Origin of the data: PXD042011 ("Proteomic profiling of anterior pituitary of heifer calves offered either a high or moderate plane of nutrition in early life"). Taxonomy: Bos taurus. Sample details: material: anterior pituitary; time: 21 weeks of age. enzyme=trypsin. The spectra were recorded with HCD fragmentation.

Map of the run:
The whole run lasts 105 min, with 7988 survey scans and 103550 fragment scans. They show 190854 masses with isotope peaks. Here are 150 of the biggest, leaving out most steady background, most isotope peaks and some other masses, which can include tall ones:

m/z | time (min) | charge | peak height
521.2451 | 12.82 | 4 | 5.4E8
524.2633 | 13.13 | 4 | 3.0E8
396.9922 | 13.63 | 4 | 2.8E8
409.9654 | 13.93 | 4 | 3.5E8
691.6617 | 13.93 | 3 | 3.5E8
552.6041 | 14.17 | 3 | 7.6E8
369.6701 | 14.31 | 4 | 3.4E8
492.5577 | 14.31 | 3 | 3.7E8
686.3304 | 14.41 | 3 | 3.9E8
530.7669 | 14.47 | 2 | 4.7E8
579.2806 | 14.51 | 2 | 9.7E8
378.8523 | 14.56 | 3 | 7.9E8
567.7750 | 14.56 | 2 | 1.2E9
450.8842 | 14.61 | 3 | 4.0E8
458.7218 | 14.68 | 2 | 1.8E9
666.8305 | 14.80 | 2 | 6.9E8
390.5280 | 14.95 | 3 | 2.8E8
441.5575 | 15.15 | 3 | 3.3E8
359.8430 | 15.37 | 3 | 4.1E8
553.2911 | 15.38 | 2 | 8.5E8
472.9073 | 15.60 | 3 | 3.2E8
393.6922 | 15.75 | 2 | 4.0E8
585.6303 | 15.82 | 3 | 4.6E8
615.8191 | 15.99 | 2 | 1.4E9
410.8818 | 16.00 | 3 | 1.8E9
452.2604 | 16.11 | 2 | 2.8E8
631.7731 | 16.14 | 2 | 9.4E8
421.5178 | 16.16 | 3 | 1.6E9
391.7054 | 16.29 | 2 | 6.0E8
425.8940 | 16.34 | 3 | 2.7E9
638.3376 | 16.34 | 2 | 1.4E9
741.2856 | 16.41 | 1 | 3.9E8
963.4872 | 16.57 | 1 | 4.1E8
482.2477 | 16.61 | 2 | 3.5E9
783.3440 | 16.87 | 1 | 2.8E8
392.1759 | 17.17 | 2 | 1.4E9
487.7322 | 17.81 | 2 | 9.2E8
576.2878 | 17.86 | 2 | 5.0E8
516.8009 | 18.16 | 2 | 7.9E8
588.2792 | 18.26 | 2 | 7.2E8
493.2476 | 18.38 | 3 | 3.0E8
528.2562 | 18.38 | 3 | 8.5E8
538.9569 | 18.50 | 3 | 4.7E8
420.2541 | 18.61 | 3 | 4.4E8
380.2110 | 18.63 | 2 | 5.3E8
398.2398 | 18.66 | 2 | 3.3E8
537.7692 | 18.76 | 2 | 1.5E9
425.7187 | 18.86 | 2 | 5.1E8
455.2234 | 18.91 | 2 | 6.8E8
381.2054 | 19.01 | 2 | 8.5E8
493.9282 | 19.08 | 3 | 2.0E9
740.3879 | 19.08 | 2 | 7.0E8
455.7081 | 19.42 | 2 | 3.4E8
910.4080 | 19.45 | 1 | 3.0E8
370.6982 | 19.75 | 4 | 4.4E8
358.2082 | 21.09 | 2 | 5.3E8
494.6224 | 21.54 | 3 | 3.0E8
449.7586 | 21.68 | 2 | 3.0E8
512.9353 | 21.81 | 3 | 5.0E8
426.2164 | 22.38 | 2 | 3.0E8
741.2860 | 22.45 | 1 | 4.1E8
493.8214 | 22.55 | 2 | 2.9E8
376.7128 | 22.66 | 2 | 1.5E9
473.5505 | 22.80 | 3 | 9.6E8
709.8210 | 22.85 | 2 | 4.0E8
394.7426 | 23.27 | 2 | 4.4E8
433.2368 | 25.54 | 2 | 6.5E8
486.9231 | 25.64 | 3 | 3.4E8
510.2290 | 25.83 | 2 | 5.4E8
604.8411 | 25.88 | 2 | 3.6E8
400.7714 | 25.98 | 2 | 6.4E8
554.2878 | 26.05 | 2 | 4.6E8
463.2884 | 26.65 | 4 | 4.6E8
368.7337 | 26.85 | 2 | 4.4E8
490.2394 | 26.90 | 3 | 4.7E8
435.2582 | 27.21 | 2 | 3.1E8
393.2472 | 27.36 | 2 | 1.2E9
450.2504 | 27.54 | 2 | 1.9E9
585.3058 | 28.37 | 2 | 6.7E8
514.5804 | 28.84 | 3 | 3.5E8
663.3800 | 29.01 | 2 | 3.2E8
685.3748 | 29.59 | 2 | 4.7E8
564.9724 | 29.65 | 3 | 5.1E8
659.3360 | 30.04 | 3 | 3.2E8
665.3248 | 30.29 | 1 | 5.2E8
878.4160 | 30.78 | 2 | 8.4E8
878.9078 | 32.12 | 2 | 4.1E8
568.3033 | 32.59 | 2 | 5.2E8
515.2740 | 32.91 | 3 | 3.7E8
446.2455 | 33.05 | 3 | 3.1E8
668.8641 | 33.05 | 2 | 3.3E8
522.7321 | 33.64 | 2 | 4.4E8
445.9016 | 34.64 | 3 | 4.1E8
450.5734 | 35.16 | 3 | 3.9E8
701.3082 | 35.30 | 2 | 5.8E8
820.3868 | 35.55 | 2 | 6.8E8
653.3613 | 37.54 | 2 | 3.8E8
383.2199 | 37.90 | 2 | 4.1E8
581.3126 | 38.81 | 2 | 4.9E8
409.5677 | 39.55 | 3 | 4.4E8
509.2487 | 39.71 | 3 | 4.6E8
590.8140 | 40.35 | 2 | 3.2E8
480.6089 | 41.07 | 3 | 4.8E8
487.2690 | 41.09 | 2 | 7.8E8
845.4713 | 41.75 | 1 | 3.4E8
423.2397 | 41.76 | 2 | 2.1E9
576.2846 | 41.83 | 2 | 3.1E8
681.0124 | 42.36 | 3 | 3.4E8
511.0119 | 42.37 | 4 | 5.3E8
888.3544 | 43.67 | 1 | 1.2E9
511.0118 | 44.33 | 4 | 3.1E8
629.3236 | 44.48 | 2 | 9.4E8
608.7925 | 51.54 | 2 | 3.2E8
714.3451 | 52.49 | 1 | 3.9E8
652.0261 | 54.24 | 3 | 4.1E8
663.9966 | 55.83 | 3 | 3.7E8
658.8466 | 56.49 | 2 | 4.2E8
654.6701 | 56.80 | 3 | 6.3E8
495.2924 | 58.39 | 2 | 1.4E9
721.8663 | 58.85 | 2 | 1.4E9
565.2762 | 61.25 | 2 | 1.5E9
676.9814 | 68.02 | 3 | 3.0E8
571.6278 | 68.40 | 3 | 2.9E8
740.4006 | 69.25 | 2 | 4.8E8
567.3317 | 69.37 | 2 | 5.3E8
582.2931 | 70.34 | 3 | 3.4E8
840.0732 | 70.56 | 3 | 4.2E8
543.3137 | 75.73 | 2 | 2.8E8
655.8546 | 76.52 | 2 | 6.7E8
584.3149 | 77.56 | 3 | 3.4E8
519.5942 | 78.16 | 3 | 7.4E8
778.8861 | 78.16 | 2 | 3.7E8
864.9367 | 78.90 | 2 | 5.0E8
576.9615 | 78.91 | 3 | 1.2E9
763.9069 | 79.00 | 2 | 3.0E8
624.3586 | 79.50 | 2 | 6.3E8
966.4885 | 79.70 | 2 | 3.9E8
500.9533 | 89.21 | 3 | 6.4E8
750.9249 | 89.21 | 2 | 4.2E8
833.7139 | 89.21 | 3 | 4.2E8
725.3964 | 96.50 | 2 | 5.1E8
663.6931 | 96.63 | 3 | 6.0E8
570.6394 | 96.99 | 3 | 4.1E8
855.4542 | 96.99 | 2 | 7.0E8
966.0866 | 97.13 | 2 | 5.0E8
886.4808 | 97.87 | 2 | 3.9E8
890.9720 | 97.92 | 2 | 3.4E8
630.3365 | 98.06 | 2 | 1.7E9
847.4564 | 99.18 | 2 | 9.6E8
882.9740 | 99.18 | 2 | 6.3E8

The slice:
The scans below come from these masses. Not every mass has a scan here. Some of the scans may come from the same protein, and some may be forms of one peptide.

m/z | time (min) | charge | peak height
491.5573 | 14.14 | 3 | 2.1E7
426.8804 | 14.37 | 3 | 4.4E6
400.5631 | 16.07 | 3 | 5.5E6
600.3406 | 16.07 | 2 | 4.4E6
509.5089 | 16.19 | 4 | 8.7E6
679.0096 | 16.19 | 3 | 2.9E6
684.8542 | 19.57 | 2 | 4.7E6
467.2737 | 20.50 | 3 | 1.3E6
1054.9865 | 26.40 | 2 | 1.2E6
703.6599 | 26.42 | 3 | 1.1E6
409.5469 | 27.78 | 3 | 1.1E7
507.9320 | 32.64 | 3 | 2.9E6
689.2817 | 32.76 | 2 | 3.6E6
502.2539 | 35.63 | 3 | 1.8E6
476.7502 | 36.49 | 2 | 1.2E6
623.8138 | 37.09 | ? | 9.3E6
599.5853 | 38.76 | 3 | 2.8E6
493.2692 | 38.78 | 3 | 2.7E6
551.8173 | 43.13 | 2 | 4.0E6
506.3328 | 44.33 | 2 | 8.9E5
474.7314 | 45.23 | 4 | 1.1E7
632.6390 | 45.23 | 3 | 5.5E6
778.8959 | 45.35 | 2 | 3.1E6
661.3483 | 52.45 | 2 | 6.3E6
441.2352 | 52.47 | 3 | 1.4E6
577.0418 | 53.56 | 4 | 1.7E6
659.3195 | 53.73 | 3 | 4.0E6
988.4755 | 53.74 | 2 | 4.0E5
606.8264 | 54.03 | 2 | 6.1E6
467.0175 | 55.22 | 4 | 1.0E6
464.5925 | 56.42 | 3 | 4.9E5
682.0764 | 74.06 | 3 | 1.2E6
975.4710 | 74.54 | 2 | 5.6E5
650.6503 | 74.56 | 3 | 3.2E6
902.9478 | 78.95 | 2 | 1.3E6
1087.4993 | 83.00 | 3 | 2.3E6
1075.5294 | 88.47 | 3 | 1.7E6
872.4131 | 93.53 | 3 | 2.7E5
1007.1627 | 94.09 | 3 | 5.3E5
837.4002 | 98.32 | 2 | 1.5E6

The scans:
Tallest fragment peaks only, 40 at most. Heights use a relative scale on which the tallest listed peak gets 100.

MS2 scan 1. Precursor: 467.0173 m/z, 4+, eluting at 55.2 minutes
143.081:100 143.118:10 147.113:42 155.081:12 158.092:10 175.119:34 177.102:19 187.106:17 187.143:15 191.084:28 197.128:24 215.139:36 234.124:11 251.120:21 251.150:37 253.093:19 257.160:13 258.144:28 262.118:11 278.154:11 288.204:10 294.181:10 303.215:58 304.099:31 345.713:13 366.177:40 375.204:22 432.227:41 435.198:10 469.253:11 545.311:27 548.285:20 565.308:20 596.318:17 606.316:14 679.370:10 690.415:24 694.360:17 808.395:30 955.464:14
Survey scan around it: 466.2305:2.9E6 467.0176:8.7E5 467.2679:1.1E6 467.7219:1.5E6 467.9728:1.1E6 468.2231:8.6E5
Fragment matches:
147.113 y(1)
432.227 y(4)
545.311 y(5)
375.204 y(3)
278.154 y(2)
Call: QEIHYARPVIILGPMK (90%)

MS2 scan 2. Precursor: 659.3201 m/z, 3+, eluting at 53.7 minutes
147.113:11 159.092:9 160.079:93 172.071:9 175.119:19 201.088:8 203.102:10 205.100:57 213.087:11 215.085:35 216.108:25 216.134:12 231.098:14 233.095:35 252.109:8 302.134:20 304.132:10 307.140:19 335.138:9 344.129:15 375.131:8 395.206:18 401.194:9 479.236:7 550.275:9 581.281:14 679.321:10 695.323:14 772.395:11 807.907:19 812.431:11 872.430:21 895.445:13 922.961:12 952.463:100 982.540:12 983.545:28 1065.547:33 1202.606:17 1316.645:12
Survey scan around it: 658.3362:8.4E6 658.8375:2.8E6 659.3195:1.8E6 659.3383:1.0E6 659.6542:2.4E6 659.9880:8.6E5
Fragment matches:
952.463 y(8)
205.100 a(2)
233.095 b(2)
215.085 b(2)-H2O
1065.547 y(9)
872.430 y(15)²⁺
302.134 internal TEA
807.907 y(14)²⁺
175.119 y(1)
395.206 y(3)
1202.606 y(10)
344.129 b(3)-H2O
581.281 y(4)
231.098 internal TE
695.323 y(5)
895.445 y(7)
922.961 y(16)²⁺
1316.645 y(11)
213.087 internal TE-H2O
772.395 y(13)²⁺
203.102 internal TE-CO
159.092 Imm-W
252.109 internal NH
201.088 internal EA
479.236 internal VQNH
Call: MTEAVQNHIGSLNWGYR (99%)

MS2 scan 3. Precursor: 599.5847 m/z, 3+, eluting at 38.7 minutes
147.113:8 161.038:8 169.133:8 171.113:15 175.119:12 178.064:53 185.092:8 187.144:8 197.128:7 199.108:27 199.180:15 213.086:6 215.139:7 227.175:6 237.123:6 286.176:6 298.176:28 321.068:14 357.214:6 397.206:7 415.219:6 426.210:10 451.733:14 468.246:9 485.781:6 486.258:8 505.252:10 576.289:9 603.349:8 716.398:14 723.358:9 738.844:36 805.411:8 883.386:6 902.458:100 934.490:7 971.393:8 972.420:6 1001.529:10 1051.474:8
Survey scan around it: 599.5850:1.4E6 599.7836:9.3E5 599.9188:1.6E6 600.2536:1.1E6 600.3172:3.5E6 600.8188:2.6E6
Fragment matches:
738.844 y(13)²⁺
321.068 b(2)
175.119 y(1)
505.252 y(4)
576.289 y(5)
723.358 y(6)
1051.474 y(9)
883.386 y(7)
Call: C(cam)C(cam)PGRDPAC(cam)FASGWR (99%)

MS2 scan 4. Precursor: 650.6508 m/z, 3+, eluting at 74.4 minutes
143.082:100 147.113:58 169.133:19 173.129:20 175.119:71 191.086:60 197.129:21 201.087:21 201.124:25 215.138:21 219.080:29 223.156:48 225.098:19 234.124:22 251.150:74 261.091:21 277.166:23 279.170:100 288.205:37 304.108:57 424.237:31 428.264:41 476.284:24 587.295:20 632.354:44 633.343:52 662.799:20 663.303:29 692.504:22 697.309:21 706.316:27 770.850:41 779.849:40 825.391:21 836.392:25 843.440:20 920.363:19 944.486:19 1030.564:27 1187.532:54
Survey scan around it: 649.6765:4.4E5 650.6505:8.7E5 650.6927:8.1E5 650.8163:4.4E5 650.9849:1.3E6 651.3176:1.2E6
Fragment matches:
279.170 y(2)
1187.532 b(10)
770.850 b(13)-H2O²⁺
779.849 b(13)²⁺
663.303 b(11)²⁺ iso1
1030.564 y(9)
706.316 b(12)²⁺
836.392 b(14)²⁺
697.309 b(12)-H2O²⁺
662.799 b(11)²⁺
Call: RVEQC(cam)SC(cam)PAVHSFIFI (90%)

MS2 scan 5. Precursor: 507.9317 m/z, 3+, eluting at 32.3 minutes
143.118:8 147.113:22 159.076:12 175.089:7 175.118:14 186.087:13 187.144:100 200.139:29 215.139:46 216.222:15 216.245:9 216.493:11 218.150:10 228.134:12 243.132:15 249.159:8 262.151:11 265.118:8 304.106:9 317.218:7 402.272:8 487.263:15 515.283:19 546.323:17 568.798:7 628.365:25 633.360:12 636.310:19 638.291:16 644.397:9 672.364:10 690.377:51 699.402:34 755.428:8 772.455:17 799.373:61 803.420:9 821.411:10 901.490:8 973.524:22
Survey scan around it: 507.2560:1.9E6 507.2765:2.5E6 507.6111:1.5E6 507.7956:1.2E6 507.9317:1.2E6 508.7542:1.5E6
Fragment matches:
973.524 y(8)
147.113 y(1)
487.263 y(8)²⁺
159.076 b(2)
568.798 y(9)²⁺
Call: SANIYPNFRPNTK (90%)
Probable second peptide in the scan: KSEIGIAMGSGTAVAK, 3+, precursor 507.28. Ions: y(2) 218.150, y(3) 317.218, b(5) 515.283, y(6) 546.323, b(6) 628.365, y(7) 633.360, y(8) 690.377, b(7) 699.402

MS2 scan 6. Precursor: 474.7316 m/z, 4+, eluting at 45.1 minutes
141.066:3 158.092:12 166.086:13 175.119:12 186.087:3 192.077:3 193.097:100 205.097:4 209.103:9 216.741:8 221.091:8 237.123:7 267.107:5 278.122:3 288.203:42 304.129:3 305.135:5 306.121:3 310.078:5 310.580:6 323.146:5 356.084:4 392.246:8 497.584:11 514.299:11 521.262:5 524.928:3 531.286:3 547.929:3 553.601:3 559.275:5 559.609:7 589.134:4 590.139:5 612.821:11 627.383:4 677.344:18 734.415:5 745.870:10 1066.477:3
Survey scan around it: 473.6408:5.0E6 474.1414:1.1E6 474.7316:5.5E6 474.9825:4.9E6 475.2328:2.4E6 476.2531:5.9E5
Fragment matches:
193.097 a(2)
288.203 y(2)
677.344 y(10)²⁺
158.092 y(1)-NH3
175.119 y(1)
612.821 y(9)²⁺
514.299 y(4)
497.584 y(11)³⁺
745.870 y(11)²⁺
209.103 internal AH
221.091 b(2)
392.246 y(6)²⁺
559.609 y(13)³⁺ iso1
267.107 internal HE
521.262 y(12)³⁺
323.146 internal NAH
559.275 y(13)³⁺
627.383 y(5)
186.087 internal NA
531.286 y(8)²⁺
Call: GYNAHEYYDRLPELR (99%)

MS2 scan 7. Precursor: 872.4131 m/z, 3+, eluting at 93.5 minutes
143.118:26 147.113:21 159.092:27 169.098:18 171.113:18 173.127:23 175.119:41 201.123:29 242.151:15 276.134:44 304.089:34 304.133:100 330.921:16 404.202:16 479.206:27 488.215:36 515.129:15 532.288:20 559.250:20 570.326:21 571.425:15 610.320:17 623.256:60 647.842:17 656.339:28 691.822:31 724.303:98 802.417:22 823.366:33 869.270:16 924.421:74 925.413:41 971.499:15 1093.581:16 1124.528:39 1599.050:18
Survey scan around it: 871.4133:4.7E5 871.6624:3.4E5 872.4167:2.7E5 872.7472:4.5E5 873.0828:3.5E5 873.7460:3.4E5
Fragment matches:
724.303 y(7)
924.421 y(9)
623.256 y(6)
276.134 b(3)
175.119 y(1)
1124.528 y(11)
488.215 internal PDFQ
823.366 y(8)
201.123 internal SI
656.339 b(7)-NH3
479.206 y(4)
173.127 internal SI-CO
802.417 b(8)
559.250 internal PDFQA
Call: GAFVNALEPDFQAMSITVTGSGSC(cam)R (90%)

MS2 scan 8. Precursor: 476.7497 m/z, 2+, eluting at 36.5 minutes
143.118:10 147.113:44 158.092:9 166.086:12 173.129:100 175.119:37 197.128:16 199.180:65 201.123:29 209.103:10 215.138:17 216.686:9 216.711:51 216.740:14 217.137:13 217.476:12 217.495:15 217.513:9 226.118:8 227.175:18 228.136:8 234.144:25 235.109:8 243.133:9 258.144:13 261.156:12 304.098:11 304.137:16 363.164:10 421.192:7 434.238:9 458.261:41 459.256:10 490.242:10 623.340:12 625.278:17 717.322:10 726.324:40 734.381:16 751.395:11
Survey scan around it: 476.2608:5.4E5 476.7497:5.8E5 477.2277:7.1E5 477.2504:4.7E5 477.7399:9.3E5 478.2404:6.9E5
Fragment matches:
199.180 a(2)
147.113 y(1)
726.324 y(6)
227.175 b(2)
625.278 y(5)
261.156 y(2)
421.192 y(3)
Call: LLTFGC(cam)NK (98%)

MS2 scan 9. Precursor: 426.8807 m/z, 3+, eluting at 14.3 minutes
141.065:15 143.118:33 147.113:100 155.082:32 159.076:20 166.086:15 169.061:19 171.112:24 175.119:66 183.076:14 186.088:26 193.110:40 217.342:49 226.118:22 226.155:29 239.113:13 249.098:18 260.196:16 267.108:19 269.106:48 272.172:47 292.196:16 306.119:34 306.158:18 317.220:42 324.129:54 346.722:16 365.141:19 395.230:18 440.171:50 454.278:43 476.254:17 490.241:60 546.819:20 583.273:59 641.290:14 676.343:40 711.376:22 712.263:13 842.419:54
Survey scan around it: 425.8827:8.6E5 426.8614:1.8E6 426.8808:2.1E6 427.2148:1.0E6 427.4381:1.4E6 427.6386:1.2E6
Fragment matches:
147.113 y(1)
490.241 y(8)²⁺
583.273 y(10)²⁺
324.129 internal GEH
842.419 y(7)
454.278 y(4)
317.220 y(3)
306.119 internal GEH-H2O
143.118 a(2)
171.112 b(2)
711.376 y(6)
260.196 y(2)
Call: IGEHMQEHGIK (99%)

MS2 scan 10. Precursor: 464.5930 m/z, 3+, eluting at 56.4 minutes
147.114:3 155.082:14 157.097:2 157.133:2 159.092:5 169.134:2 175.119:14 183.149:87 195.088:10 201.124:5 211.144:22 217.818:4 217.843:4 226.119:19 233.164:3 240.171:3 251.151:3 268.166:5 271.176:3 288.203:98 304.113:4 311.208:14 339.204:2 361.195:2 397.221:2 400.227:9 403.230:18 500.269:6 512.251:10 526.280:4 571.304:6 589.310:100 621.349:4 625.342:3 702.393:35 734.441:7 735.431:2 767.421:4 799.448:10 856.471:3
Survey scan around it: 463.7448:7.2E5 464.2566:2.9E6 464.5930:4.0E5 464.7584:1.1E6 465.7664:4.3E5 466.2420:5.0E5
Fragment matches:
175.119 y(1)
571.304 y(5)
500.269 y(4)
767.421 y(7)
526.280 b(4)
625.342 b(5)
251.151 b(2)
361.195 b(3)-H2O
Call: HLQFVPVAPPMR (90%)
Probable second peptide in the scan: AGPIWDLR, 2+, precursor 464.26. Ions: b(3) 226.119, y(2) 288.203, b(4) 339.204, y(3) 403.230, y(4) 589.310, y(5) 702.393, y(6) 799.448, y(7) 856.471

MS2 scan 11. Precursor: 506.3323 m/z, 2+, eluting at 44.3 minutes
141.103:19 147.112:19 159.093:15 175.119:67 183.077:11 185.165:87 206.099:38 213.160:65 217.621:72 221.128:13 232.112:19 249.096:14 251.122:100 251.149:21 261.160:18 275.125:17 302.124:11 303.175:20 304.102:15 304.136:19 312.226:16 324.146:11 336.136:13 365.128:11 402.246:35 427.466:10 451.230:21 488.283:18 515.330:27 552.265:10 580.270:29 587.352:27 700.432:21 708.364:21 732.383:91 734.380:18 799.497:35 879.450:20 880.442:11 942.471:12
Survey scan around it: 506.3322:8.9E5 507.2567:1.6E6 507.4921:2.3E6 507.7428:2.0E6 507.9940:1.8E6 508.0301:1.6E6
Fragment matches:
185.165 a(2)
213.160 b(2)
799.497 y(8)
587.352 y(6)
700.432 y(7)
147.112 y(1)
488.283 y(5)
312.226 b(3)
Call: VIVIVGNVAK (99%)

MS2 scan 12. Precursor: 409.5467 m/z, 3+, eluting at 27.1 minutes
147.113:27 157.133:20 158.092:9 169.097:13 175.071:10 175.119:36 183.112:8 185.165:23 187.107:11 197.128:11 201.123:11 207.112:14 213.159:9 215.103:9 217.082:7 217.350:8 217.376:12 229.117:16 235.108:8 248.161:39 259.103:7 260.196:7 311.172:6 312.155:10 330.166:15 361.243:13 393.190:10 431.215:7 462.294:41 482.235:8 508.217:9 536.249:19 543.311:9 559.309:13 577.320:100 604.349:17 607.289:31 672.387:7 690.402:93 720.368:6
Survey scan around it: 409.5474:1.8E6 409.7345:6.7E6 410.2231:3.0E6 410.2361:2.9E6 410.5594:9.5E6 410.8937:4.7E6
Fragment matches: no ion series assigned
Call: none found

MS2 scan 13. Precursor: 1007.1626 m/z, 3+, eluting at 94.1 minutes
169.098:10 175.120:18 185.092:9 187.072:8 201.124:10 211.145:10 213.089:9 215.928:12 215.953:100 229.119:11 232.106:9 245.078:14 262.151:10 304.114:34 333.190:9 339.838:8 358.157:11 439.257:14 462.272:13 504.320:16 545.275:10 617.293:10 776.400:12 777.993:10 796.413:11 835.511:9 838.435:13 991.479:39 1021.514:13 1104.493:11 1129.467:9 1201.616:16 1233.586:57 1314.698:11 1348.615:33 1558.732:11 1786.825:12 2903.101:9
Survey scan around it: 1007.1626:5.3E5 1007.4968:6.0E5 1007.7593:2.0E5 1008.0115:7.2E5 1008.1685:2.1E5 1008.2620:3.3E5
Fragment matches:
1233.586 y(11)
991.479 b(8)
304.114 internal DST
1348.615 y(12)
175.120 y(1)
1201.616 b(10)
439.257 internal PLLD
1021.514 y(9)
462.272 y(4)
776.400 b(6)
358.157 internal LDE
1314.698 b(11)
262.151 y(2)
617.293 y(11)²⁺
Call: RLDDYLNTPLLDEIDPDSTEELTVSR (90%)

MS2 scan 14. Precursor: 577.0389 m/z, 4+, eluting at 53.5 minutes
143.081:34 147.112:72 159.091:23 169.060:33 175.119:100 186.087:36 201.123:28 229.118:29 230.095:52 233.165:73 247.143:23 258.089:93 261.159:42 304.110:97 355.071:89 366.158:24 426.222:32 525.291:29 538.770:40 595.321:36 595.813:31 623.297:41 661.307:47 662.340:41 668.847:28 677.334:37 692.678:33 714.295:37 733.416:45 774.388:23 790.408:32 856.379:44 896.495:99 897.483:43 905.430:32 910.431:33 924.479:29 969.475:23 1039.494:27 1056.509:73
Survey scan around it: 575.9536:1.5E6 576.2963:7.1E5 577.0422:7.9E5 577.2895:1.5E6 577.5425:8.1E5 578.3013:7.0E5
Fragment matches:
175.119 y(1)
856.379 b(10)
662.340 y(5)
538.770 y(10)²⁺
714.295 b(8)
595.321 y(11)²⁺
143.081 b(2)
426.222 y(3)
790.408 y(7)
525.291 y(4)
668.847 y(12)²⁺
969.475 b(11)
Call: AAEAGNEAAALFLATNGAHVNHR (99%)

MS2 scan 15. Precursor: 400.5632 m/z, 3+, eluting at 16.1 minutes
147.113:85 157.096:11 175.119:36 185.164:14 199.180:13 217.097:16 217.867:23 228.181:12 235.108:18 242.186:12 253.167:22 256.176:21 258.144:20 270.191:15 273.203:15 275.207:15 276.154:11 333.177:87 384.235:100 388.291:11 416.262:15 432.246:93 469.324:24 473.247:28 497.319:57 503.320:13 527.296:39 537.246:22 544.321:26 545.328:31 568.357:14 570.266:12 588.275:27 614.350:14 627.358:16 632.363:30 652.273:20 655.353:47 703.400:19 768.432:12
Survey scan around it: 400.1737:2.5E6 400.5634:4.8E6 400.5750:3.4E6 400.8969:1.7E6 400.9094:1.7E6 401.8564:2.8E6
Fragment matches:
432.246 y(4)
333.177 y(3)
147.113 y(1)
655.353 b(5)
527.296 b(4)
545.328 y(5)
253.167 b(2)-NH3
258.144 y(2)-H2O
627.358 a(5)
270.191 b(2)
768.432 b(6)
276.154 y(2)
157.096 internal VG
Call: LREQQLVGEK (99%)
Probable second peptide in the scan: RVQLAEDLKK, 3+, precursor 400.57. Ions: b(2) 256.176, y(2) 275.207, b(3) 384.235, y(3) 388.291, b(4) 497.319, y(4) 503.320, b(5) 568.357, y(5) 632.363, y(6) 703.400

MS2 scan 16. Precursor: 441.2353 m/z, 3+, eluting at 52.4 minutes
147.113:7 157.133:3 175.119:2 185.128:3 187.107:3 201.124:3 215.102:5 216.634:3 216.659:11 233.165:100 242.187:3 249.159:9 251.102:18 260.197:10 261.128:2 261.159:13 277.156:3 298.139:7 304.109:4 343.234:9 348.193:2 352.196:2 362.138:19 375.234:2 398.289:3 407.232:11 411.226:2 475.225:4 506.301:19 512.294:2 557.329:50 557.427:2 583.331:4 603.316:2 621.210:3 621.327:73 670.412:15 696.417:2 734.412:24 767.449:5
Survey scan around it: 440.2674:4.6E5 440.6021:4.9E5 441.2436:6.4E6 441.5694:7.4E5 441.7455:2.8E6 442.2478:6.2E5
Fragment matches:
251.102 a(2)
767.449 y(7)
583.331 y(5)
696.417 y(6)
175.119 y(1)
512.294 y(4)
375.234 y(3)
Call: DYYLALAHTVR (90%)

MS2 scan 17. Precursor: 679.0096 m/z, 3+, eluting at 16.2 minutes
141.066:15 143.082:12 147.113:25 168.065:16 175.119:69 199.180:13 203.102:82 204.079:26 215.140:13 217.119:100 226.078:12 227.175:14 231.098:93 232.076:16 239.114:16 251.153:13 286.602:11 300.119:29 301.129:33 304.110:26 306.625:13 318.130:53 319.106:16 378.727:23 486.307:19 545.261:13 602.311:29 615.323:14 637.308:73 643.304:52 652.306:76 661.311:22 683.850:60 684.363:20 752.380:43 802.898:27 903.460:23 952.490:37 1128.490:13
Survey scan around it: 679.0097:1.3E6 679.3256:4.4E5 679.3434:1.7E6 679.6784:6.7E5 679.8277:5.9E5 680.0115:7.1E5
Fragment matches:
231.098 b(2)
203.102 a(2)
175.119 y(1)
683.850 y(11)²⁺
318.130 b(3)
752.380 y(12)²⁺
602.311 y(15)³⁺
300.119 b(3)-H2O
802.898 y(13)²⁺
204.079 internal C(cam)A-CO
378.727 y(6)²⁺
486.307 y(4)
239.114 internal TH
232.076 internal C(cam)A
615.323 y(10)²⁺
215.140 internal LT
Call: TESLTHHC(cam)ALENRPLTR (99%)

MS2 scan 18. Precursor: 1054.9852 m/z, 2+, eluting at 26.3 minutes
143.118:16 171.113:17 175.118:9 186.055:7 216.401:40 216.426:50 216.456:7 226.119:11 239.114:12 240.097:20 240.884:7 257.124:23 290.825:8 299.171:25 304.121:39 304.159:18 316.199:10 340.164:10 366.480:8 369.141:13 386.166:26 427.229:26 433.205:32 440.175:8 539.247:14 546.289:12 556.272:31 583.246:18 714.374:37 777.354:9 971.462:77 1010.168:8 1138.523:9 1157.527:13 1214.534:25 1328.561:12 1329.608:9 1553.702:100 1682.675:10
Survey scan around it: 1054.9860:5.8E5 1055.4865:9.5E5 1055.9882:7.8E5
Fragment matches:
1553.702 y(14)
971.462 y(8)
714.374 y(6)
433.205 y(3)
556.272 b(5)
427.229 b(4)
386.166 internal QQE
299.171 b(3)
1214.534 y(11)
257.124 internal QQ
583.246 internal PQNGGE
304.159 y(2)
171.113 b(2)
143.118 a(2)
539.247 b(5)-NH3
1157.527 y(10)
546.289 y(4)
226.119 internal PQ
340.164 internal PQN
777.354 y(14)²⁺
1138.523 b(11)
175.118 y(1)
Call: AVQQEPQNGGEPC(cam)PALEER (99%)

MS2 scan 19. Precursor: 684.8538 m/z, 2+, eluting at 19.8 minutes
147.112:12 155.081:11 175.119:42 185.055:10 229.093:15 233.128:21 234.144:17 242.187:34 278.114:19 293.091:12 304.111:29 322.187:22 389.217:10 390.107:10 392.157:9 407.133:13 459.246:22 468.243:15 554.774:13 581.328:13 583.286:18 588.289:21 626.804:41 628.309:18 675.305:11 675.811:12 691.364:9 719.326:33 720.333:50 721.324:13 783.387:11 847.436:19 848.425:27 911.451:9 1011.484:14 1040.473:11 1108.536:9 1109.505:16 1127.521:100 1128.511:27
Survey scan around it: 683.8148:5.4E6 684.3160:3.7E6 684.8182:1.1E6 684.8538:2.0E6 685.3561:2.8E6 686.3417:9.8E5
Fragment matches:
1127.521 y(10)
242.187 b(2)
628.309 y(11)²⁺
234.144 y(2)
1109.505 y(10)-H2O
468.243 y(4)
581.328 y(5)
147.112 y(1)
783.387 y(7)
911.451 y(8)
Call: IKSEQSDLSFSK (99%)

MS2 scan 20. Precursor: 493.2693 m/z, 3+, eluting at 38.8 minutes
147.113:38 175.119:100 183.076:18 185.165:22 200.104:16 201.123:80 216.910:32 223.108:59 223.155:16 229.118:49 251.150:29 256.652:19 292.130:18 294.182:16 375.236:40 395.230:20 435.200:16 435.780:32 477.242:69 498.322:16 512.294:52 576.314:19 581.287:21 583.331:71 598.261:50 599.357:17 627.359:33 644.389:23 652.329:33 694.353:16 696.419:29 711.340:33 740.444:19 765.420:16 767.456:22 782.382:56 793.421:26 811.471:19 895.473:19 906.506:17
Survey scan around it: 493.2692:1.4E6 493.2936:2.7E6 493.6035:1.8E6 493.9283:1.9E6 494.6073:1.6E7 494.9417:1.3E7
Compared with scan 16, the neutral mass is about 156.10 Da heavier. Shared peaks include that scan's y(1), y(3), y(4), y(5), y(6) and y(7).
Fragment matches:
175.119 y(1)
583.331 y(5)
782.382 b(6)
512.294 y(4)
598.261 b(4)
375.236 y(3)
711.340 b(5)
696.419 y(6)
767.456 y(7)
895.473 b(7)
256.652 y(4)²⁺
435.200 b(3)
Call: RDYYLALAHTVR (99%)

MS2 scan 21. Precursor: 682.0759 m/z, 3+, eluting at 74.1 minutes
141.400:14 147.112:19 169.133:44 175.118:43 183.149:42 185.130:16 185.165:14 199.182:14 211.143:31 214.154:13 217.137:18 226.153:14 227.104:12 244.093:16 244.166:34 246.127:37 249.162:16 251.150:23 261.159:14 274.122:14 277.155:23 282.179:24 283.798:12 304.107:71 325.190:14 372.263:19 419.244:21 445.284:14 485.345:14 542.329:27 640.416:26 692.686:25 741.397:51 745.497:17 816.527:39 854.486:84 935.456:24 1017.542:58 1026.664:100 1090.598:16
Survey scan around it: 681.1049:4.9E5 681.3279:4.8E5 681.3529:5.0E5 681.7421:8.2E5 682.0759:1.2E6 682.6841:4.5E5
Fragment matches:
1026.664 y(9)
854.486 b(7)
1017.542 b(8)
741.397 b(6)
816.527 y(7)
244.166 y(2)
542.329 internal PIAIF
282.179 internal PIA
147.112 y(1)
372.263 y(3)
745.497 y(6)
226.153 y(2)-H2O
485.345 y(4)
Call: RLQQSQLYPIAIFIKPK as its M+1 isotope (99%)

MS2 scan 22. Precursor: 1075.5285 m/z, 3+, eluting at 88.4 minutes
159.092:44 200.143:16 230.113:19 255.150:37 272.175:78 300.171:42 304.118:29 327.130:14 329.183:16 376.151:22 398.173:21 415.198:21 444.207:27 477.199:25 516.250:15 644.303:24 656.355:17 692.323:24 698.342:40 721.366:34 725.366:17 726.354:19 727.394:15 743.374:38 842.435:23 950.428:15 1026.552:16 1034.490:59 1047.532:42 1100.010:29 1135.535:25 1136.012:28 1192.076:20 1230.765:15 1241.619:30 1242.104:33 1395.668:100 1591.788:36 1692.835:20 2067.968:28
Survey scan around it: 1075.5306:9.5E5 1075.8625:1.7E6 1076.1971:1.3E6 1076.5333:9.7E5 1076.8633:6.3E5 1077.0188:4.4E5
Fragment matches:
1395.668 y(12)
272.175 a(2)
1034.490 y(18)²⁺
159.092 Imm-W
300.171 b(2)
698.342 y(12)²⁺
743.374 b(6)
1591.788 y(14)
721.366 y(6)
1100.010 y(19)²⁺
2067.968 y(18)
444.207 internal DTQV
1135.535 y(20)²⁺
477.199 internal PYDT
644.303 b(5)
842.435 b(7)
376.151 internal PYD
415.198 b(3)
1692.835 y(15)
1192.076 y(21)²⁺
726.354 b(6)-NH3
230.113 internal TQ
725.366 b(6)-H2O
329.183 internal TQV
1026.552 b(9)
950.428 y(8)
516.250 b(4)
Call: WLDTQVVLAMPYDTPVPGYKNDTVNTMR (99%)

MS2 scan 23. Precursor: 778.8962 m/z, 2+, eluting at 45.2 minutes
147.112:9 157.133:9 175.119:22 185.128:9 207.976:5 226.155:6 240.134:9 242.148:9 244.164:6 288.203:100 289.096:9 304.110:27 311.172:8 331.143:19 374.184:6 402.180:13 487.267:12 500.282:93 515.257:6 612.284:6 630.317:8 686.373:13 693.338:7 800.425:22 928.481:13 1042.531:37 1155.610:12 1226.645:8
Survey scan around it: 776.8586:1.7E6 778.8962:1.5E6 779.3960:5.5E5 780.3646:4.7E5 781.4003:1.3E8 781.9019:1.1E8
Fragment matches:
288.203 y(2)
500.282 y(4)
1042.531 y(9)
800.425 y(7)
175.119 y(1)
331.143 b(3)
402.180 b(4)
928.481 y(8)
1155.610 y(10)
289.096 internal GC(cam)A
185.128 internal AL
157.133 internal AL-CO
1226.645 y(11)
374.184 a(4)
612.284 b(6)-NH3
Call: LGC(cam)ALNQNSVPDIR (99%)

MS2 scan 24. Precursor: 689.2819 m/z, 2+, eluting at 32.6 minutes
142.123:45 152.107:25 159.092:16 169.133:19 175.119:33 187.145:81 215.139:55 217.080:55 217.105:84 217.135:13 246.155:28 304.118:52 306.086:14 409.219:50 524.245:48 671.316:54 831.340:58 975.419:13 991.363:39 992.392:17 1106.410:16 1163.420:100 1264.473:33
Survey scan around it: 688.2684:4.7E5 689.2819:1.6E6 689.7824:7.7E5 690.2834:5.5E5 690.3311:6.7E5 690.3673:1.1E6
Fragment matches:
1163.420 y(9)
187.145 a(2)
831.340 y(6)
215.139 b(2)
671.316 y(5)
409.219 y(3)
524.245 y(4)
991.363 y(7)
1264.473 y(10)
175.119 y(1)
246.155 y(2)
1106.410 y(8)
Call: LTGDC(cam)C(cam)FDYAR (99%)

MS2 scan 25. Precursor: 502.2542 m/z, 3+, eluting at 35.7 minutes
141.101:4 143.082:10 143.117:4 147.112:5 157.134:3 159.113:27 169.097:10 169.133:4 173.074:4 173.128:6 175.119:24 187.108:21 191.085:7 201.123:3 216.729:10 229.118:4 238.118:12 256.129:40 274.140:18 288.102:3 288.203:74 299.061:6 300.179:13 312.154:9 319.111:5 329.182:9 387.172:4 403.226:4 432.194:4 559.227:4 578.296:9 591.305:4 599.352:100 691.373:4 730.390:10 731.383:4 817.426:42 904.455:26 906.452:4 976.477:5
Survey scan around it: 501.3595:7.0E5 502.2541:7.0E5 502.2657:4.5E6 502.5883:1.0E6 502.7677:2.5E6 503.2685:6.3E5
Fragment matches:
147.112 y(1)
559.227 y(4)
591.305 b(5)
Call: KVESFELLC(cam)DHK (60%) or anything else (40%)

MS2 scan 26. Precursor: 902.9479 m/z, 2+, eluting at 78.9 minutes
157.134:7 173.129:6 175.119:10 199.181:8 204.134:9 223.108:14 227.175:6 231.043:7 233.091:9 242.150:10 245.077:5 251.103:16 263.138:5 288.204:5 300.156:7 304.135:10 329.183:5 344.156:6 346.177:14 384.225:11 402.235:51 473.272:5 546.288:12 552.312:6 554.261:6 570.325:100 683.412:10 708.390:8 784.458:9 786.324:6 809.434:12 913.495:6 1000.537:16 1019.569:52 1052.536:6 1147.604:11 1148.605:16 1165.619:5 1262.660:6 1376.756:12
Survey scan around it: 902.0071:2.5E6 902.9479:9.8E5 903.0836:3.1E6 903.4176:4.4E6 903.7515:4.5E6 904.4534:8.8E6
Fragment matches:
1019.569 y(8)
1148.605 y(9)
809.434 y(6)
175.119 y(1)
708.390 y(5)
300.156 b(3)
157.134 a(2)
1262.660 y(10)
786.324 b(7)
288.204 y(2)
Call: AIDENNEPITC(cam)FLIR (99%)

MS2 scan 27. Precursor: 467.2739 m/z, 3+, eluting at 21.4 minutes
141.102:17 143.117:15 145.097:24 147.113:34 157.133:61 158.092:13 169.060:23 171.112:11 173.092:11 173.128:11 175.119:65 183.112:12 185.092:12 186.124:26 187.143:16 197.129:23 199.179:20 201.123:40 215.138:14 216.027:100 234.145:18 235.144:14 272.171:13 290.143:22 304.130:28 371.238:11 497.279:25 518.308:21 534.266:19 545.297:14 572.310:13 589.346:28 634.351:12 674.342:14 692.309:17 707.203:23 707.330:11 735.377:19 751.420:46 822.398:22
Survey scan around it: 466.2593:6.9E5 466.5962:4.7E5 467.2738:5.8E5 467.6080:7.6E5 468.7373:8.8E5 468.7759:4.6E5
Fragment matches:
175.119 y(1)
589.346 y(5)
186.124 y(3)²⁺
518.308 y(4)
272.171 y(2)
158.092 y(1)-NH3
371.238 y(3)
Call: IKKDPTQAFVPR (90%)

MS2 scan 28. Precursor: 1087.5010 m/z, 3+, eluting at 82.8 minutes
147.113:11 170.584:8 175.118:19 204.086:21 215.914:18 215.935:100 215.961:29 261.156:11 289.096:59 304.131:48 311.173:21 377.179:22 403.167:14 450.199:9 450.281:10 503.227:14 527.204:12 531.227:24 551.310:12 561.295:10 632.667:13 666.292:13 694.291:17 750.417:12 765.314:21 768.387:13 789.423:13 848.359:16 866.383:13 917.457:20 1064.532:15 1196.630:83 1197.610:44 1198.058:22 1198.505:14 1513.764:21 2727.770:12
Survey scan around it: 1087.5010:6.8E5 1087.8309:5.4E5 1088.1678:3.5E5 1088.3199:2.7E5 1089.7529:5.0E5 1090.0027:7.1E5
Fragment matches:
1196.630 y(11)
289.096 b(3)
531.227 b(5)
765.314 b(7)
694.291 b(6)
848.359 b(8)-H2O
403.167 internal C(cam)LE
503.227 a(5)
666.292 a(6)
866.383 b(8)
768.387 y(7)
147.113 y(1)
261.156 y(2)
Call: AGC(cam)LEYATPQGEDC(cam)GHAFVPAFITTSAFNK as its M+1 isotope (85%) or anything else (15%)

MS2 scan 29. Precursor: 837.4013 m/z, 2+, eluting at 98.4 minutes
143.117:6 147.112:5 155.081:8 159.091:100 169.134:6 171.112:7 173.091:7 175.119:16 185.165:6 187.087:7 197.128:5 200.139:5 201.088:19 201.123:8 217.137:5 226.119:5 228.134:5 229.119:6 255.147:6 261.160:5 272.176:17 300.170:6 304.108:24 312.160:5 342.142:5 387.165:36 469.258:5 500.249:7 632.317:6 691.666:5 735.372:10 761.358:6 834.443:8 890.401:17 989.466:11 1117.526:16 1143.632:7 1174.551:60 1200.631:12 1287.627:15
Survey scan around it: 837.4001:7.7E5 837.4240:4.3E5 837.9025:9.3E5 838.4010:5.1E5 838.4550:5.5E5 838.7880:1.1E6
Fragment matches:
159.091 Imm-W
1174.551 y(10)
387.165 b(3)
201.088 b(2)
272.176 internal WL-CO
890.401 y(6)
1117.526 y(9)
175.119 y(1)
1287.627 y(11)
989.466 y(7)
201.123 internal VE-CO
500.249 b(4)
171.112 internal LG
173.091 a(2)
143.117 internal LG-CO
632.317 y(4)
300.170 internal WL
761.358 y(5)
229.119 internal VE
228.134 internal LGG
469.258 y(3)
Call: AEWLGGAVEEYFFR (99%)

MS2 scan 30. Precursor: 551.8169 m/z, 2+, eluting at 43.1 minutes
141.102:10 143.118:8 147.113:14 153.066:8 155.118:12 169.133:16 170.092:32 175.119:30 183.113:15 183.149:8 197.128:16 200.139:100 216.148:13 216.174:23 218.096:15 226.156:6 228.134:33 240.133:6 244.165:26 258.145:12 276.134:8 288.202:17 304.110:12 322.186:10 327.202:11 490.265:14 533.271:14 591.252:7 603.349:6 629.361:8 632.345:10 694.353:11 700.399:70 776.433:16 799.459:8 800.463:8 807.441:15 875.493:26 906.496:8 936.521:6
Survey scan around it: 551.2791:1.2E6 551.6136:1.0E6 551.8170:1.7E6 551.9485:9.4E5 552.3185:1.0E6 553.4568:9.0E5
Fragment matches:
700.399 b(6)
175.119 y(1)
197.128 b(2)
169.133 a(2)
807.441 y(6)
694.353 y(5)
800.463 b(7) iso1
799.459 b(7)
906.496 y(7)
Call: VPVLYQVER (85%) or anything else (15%)
Probable second peptide in the scan: NIVFQSAVPK, 2+, precursor 551.82. Ions: y(1) 147.113, b(2) 228.134, y(2) 244.165, b(3) 327.202, y(6) 629.361, y(7) 776.433, y(8) 875.493

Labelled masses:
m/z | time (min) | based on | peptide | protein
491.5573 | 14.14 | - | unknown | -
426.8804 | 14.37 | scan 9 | IGEHMQEHGIK | TXNRD1
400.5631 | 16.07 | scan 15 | LREQQLVGEK | DAG1
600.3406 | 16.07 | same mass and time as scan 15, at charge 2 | LREQQLVGEK | DAG1
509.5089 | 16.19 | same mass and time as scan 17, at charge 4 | TESLTHHC(cam)ALENRPLTR | SBSPON
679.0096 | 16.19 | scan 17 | TESLTHHC(cam)ALENRPLTR | SBSPON
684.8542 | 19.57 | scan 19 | IKSEQSDLSFSK | B2M
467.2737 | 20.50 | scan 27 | IKKDPTQAFVPR | PYGB
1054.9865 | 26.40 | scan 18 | AVQQEPQNGGEPC(cam)PALEER | SBSPON
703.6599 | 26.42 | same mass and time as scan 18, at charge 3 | AVQQEPQNGGEPC(cam)PALEER | SBSPON
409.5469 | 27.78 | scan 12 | unknown | -
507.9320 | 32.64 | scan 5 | SANIYPNFRPNTK | NDUFB4
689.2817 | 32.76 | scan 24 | LTGDC(cam)C(cam)FDYAR | SBSPON
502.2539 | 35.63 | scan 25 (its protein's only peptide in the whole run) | KVESFELLC(cam)DHK (uncertain) | RMDN2, if the peptide is right (rests on one peptide)
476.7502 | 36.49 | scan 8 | LLTFGC(cam)NK | NEK9
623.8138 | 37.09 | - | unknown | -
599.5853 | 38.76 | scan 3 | C(cam)C(cam)PGRDPAC(cam)FASGWR | SBSPON
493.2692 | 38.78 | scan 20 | RDYYLALAHTVR | PYGB
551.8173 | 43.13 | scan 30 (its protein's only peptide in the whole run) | VPVLYQVER | ACOT8 (rests on one peptide)
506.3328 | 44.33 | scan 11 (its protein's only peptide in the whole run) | VIVIVGNVAK | TBCK (rests on one peptide)
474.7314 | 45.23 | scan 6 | GYNAHEYYDRLPELR | PYGB
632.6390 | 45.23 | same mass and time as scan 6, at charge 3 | GYNAHEYYDRLPELR | PYGB
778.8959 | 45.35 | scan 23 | LGC(cam)ALNQNSVPDIR | a variant or close relative of DAG1
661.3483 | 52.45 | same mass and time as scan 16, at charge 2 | DYYLALAHTVR | PYGB
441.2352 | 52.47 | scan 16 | DYYLALAHTVR | PYGB
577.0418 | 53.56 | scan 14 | AAEAGNEAAALFLATNGAHVNHR | ANKFY1
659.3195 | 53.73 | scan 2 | MTEAVQNHIGSLNWGYR | TXNRD1
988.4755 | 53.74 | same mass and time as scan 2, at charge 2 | MTEAVQNHIGSLNWGYR | TXNRD1
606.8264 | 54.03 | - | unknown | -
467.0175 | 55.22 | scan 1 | QEIHYARPVIILGPMK | DLG3
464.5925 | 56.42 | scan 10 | HLQFVPVAPPMR | DAG1
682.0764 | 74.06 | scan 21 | RLQQSQLYPIAIFIKPK as its M+1 isotope | DLG3
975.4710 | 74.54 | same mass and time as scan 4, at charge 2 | RVEQC(cam)SC(cam)PAVHSFIFI | SBSPON
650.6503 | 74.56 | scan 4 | RVEQC(cam)SC(cam)PAVHSFIFI | SBSPON
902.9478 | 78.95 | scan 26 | AIDENNEPITC(cam)FLIR | ANKFY1
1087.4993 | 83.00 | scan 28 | AGC(cam)LEYATPQGEDC(cam)GHAFVPAFITTSAFNK as its M+1 isotope | SBSPON
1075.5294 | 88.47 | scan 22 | WLDTQVVLAMPYDTPVPGYKNDTVNTMR | PYGB
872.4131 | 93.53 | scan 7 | GAFVNALEPDFQAMSITVTGSGSC(cam)R | DAG1
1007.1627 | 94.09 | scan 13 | RLDDYLNTPLLDEIDPDSTEELTVSR | CLIC2
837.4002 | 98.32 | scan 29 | AEWLGGAVEEYFFR | TSR2

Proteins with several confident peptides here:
- Scans 1 and 21: 2 peptides of Discs large MAGUK scaffold protein 3 (DLG3, E1BLW4). These scans cover residues 654-669 and 762-778 of its 849 residues.
- Scans 2 and 9: 2 peptides of Thioredoxin reductase 1, cytoplasmic (TXNRD1, O62768). These scans cover residues 101-117 and 236-246 of its 499 residues.
- Scans 3, 4, 17, 18, 24 and 28: 6 peptides of Somatomedin-B and thrombospondin type-1 domain-containing protein (SBSPON, Q32L50). These scans cover residues 28-42, 58-68, 100-148, 174-190 and 249-264 of its 264 residues.
- Scans 6, 16, 20, 22 and 27: 5 peptides of Glycogen phosphorylase, brain form (PYGB, Q3B7M9). These scans cover residues 50-61, 216-243, 591-602 and 726-740 of its 843 residues.
- Scans 7, 10, 15 and 23: 4 peptides of Dystroglycan 1 (DAG1, O18738) or of its close relatives.
- Scans 14 and 26: 2 peptides of Rabankyrin-5 (ANKFY1, F1MD79). These scans cover residues 465-487 and 733-747 of its 1170 residues.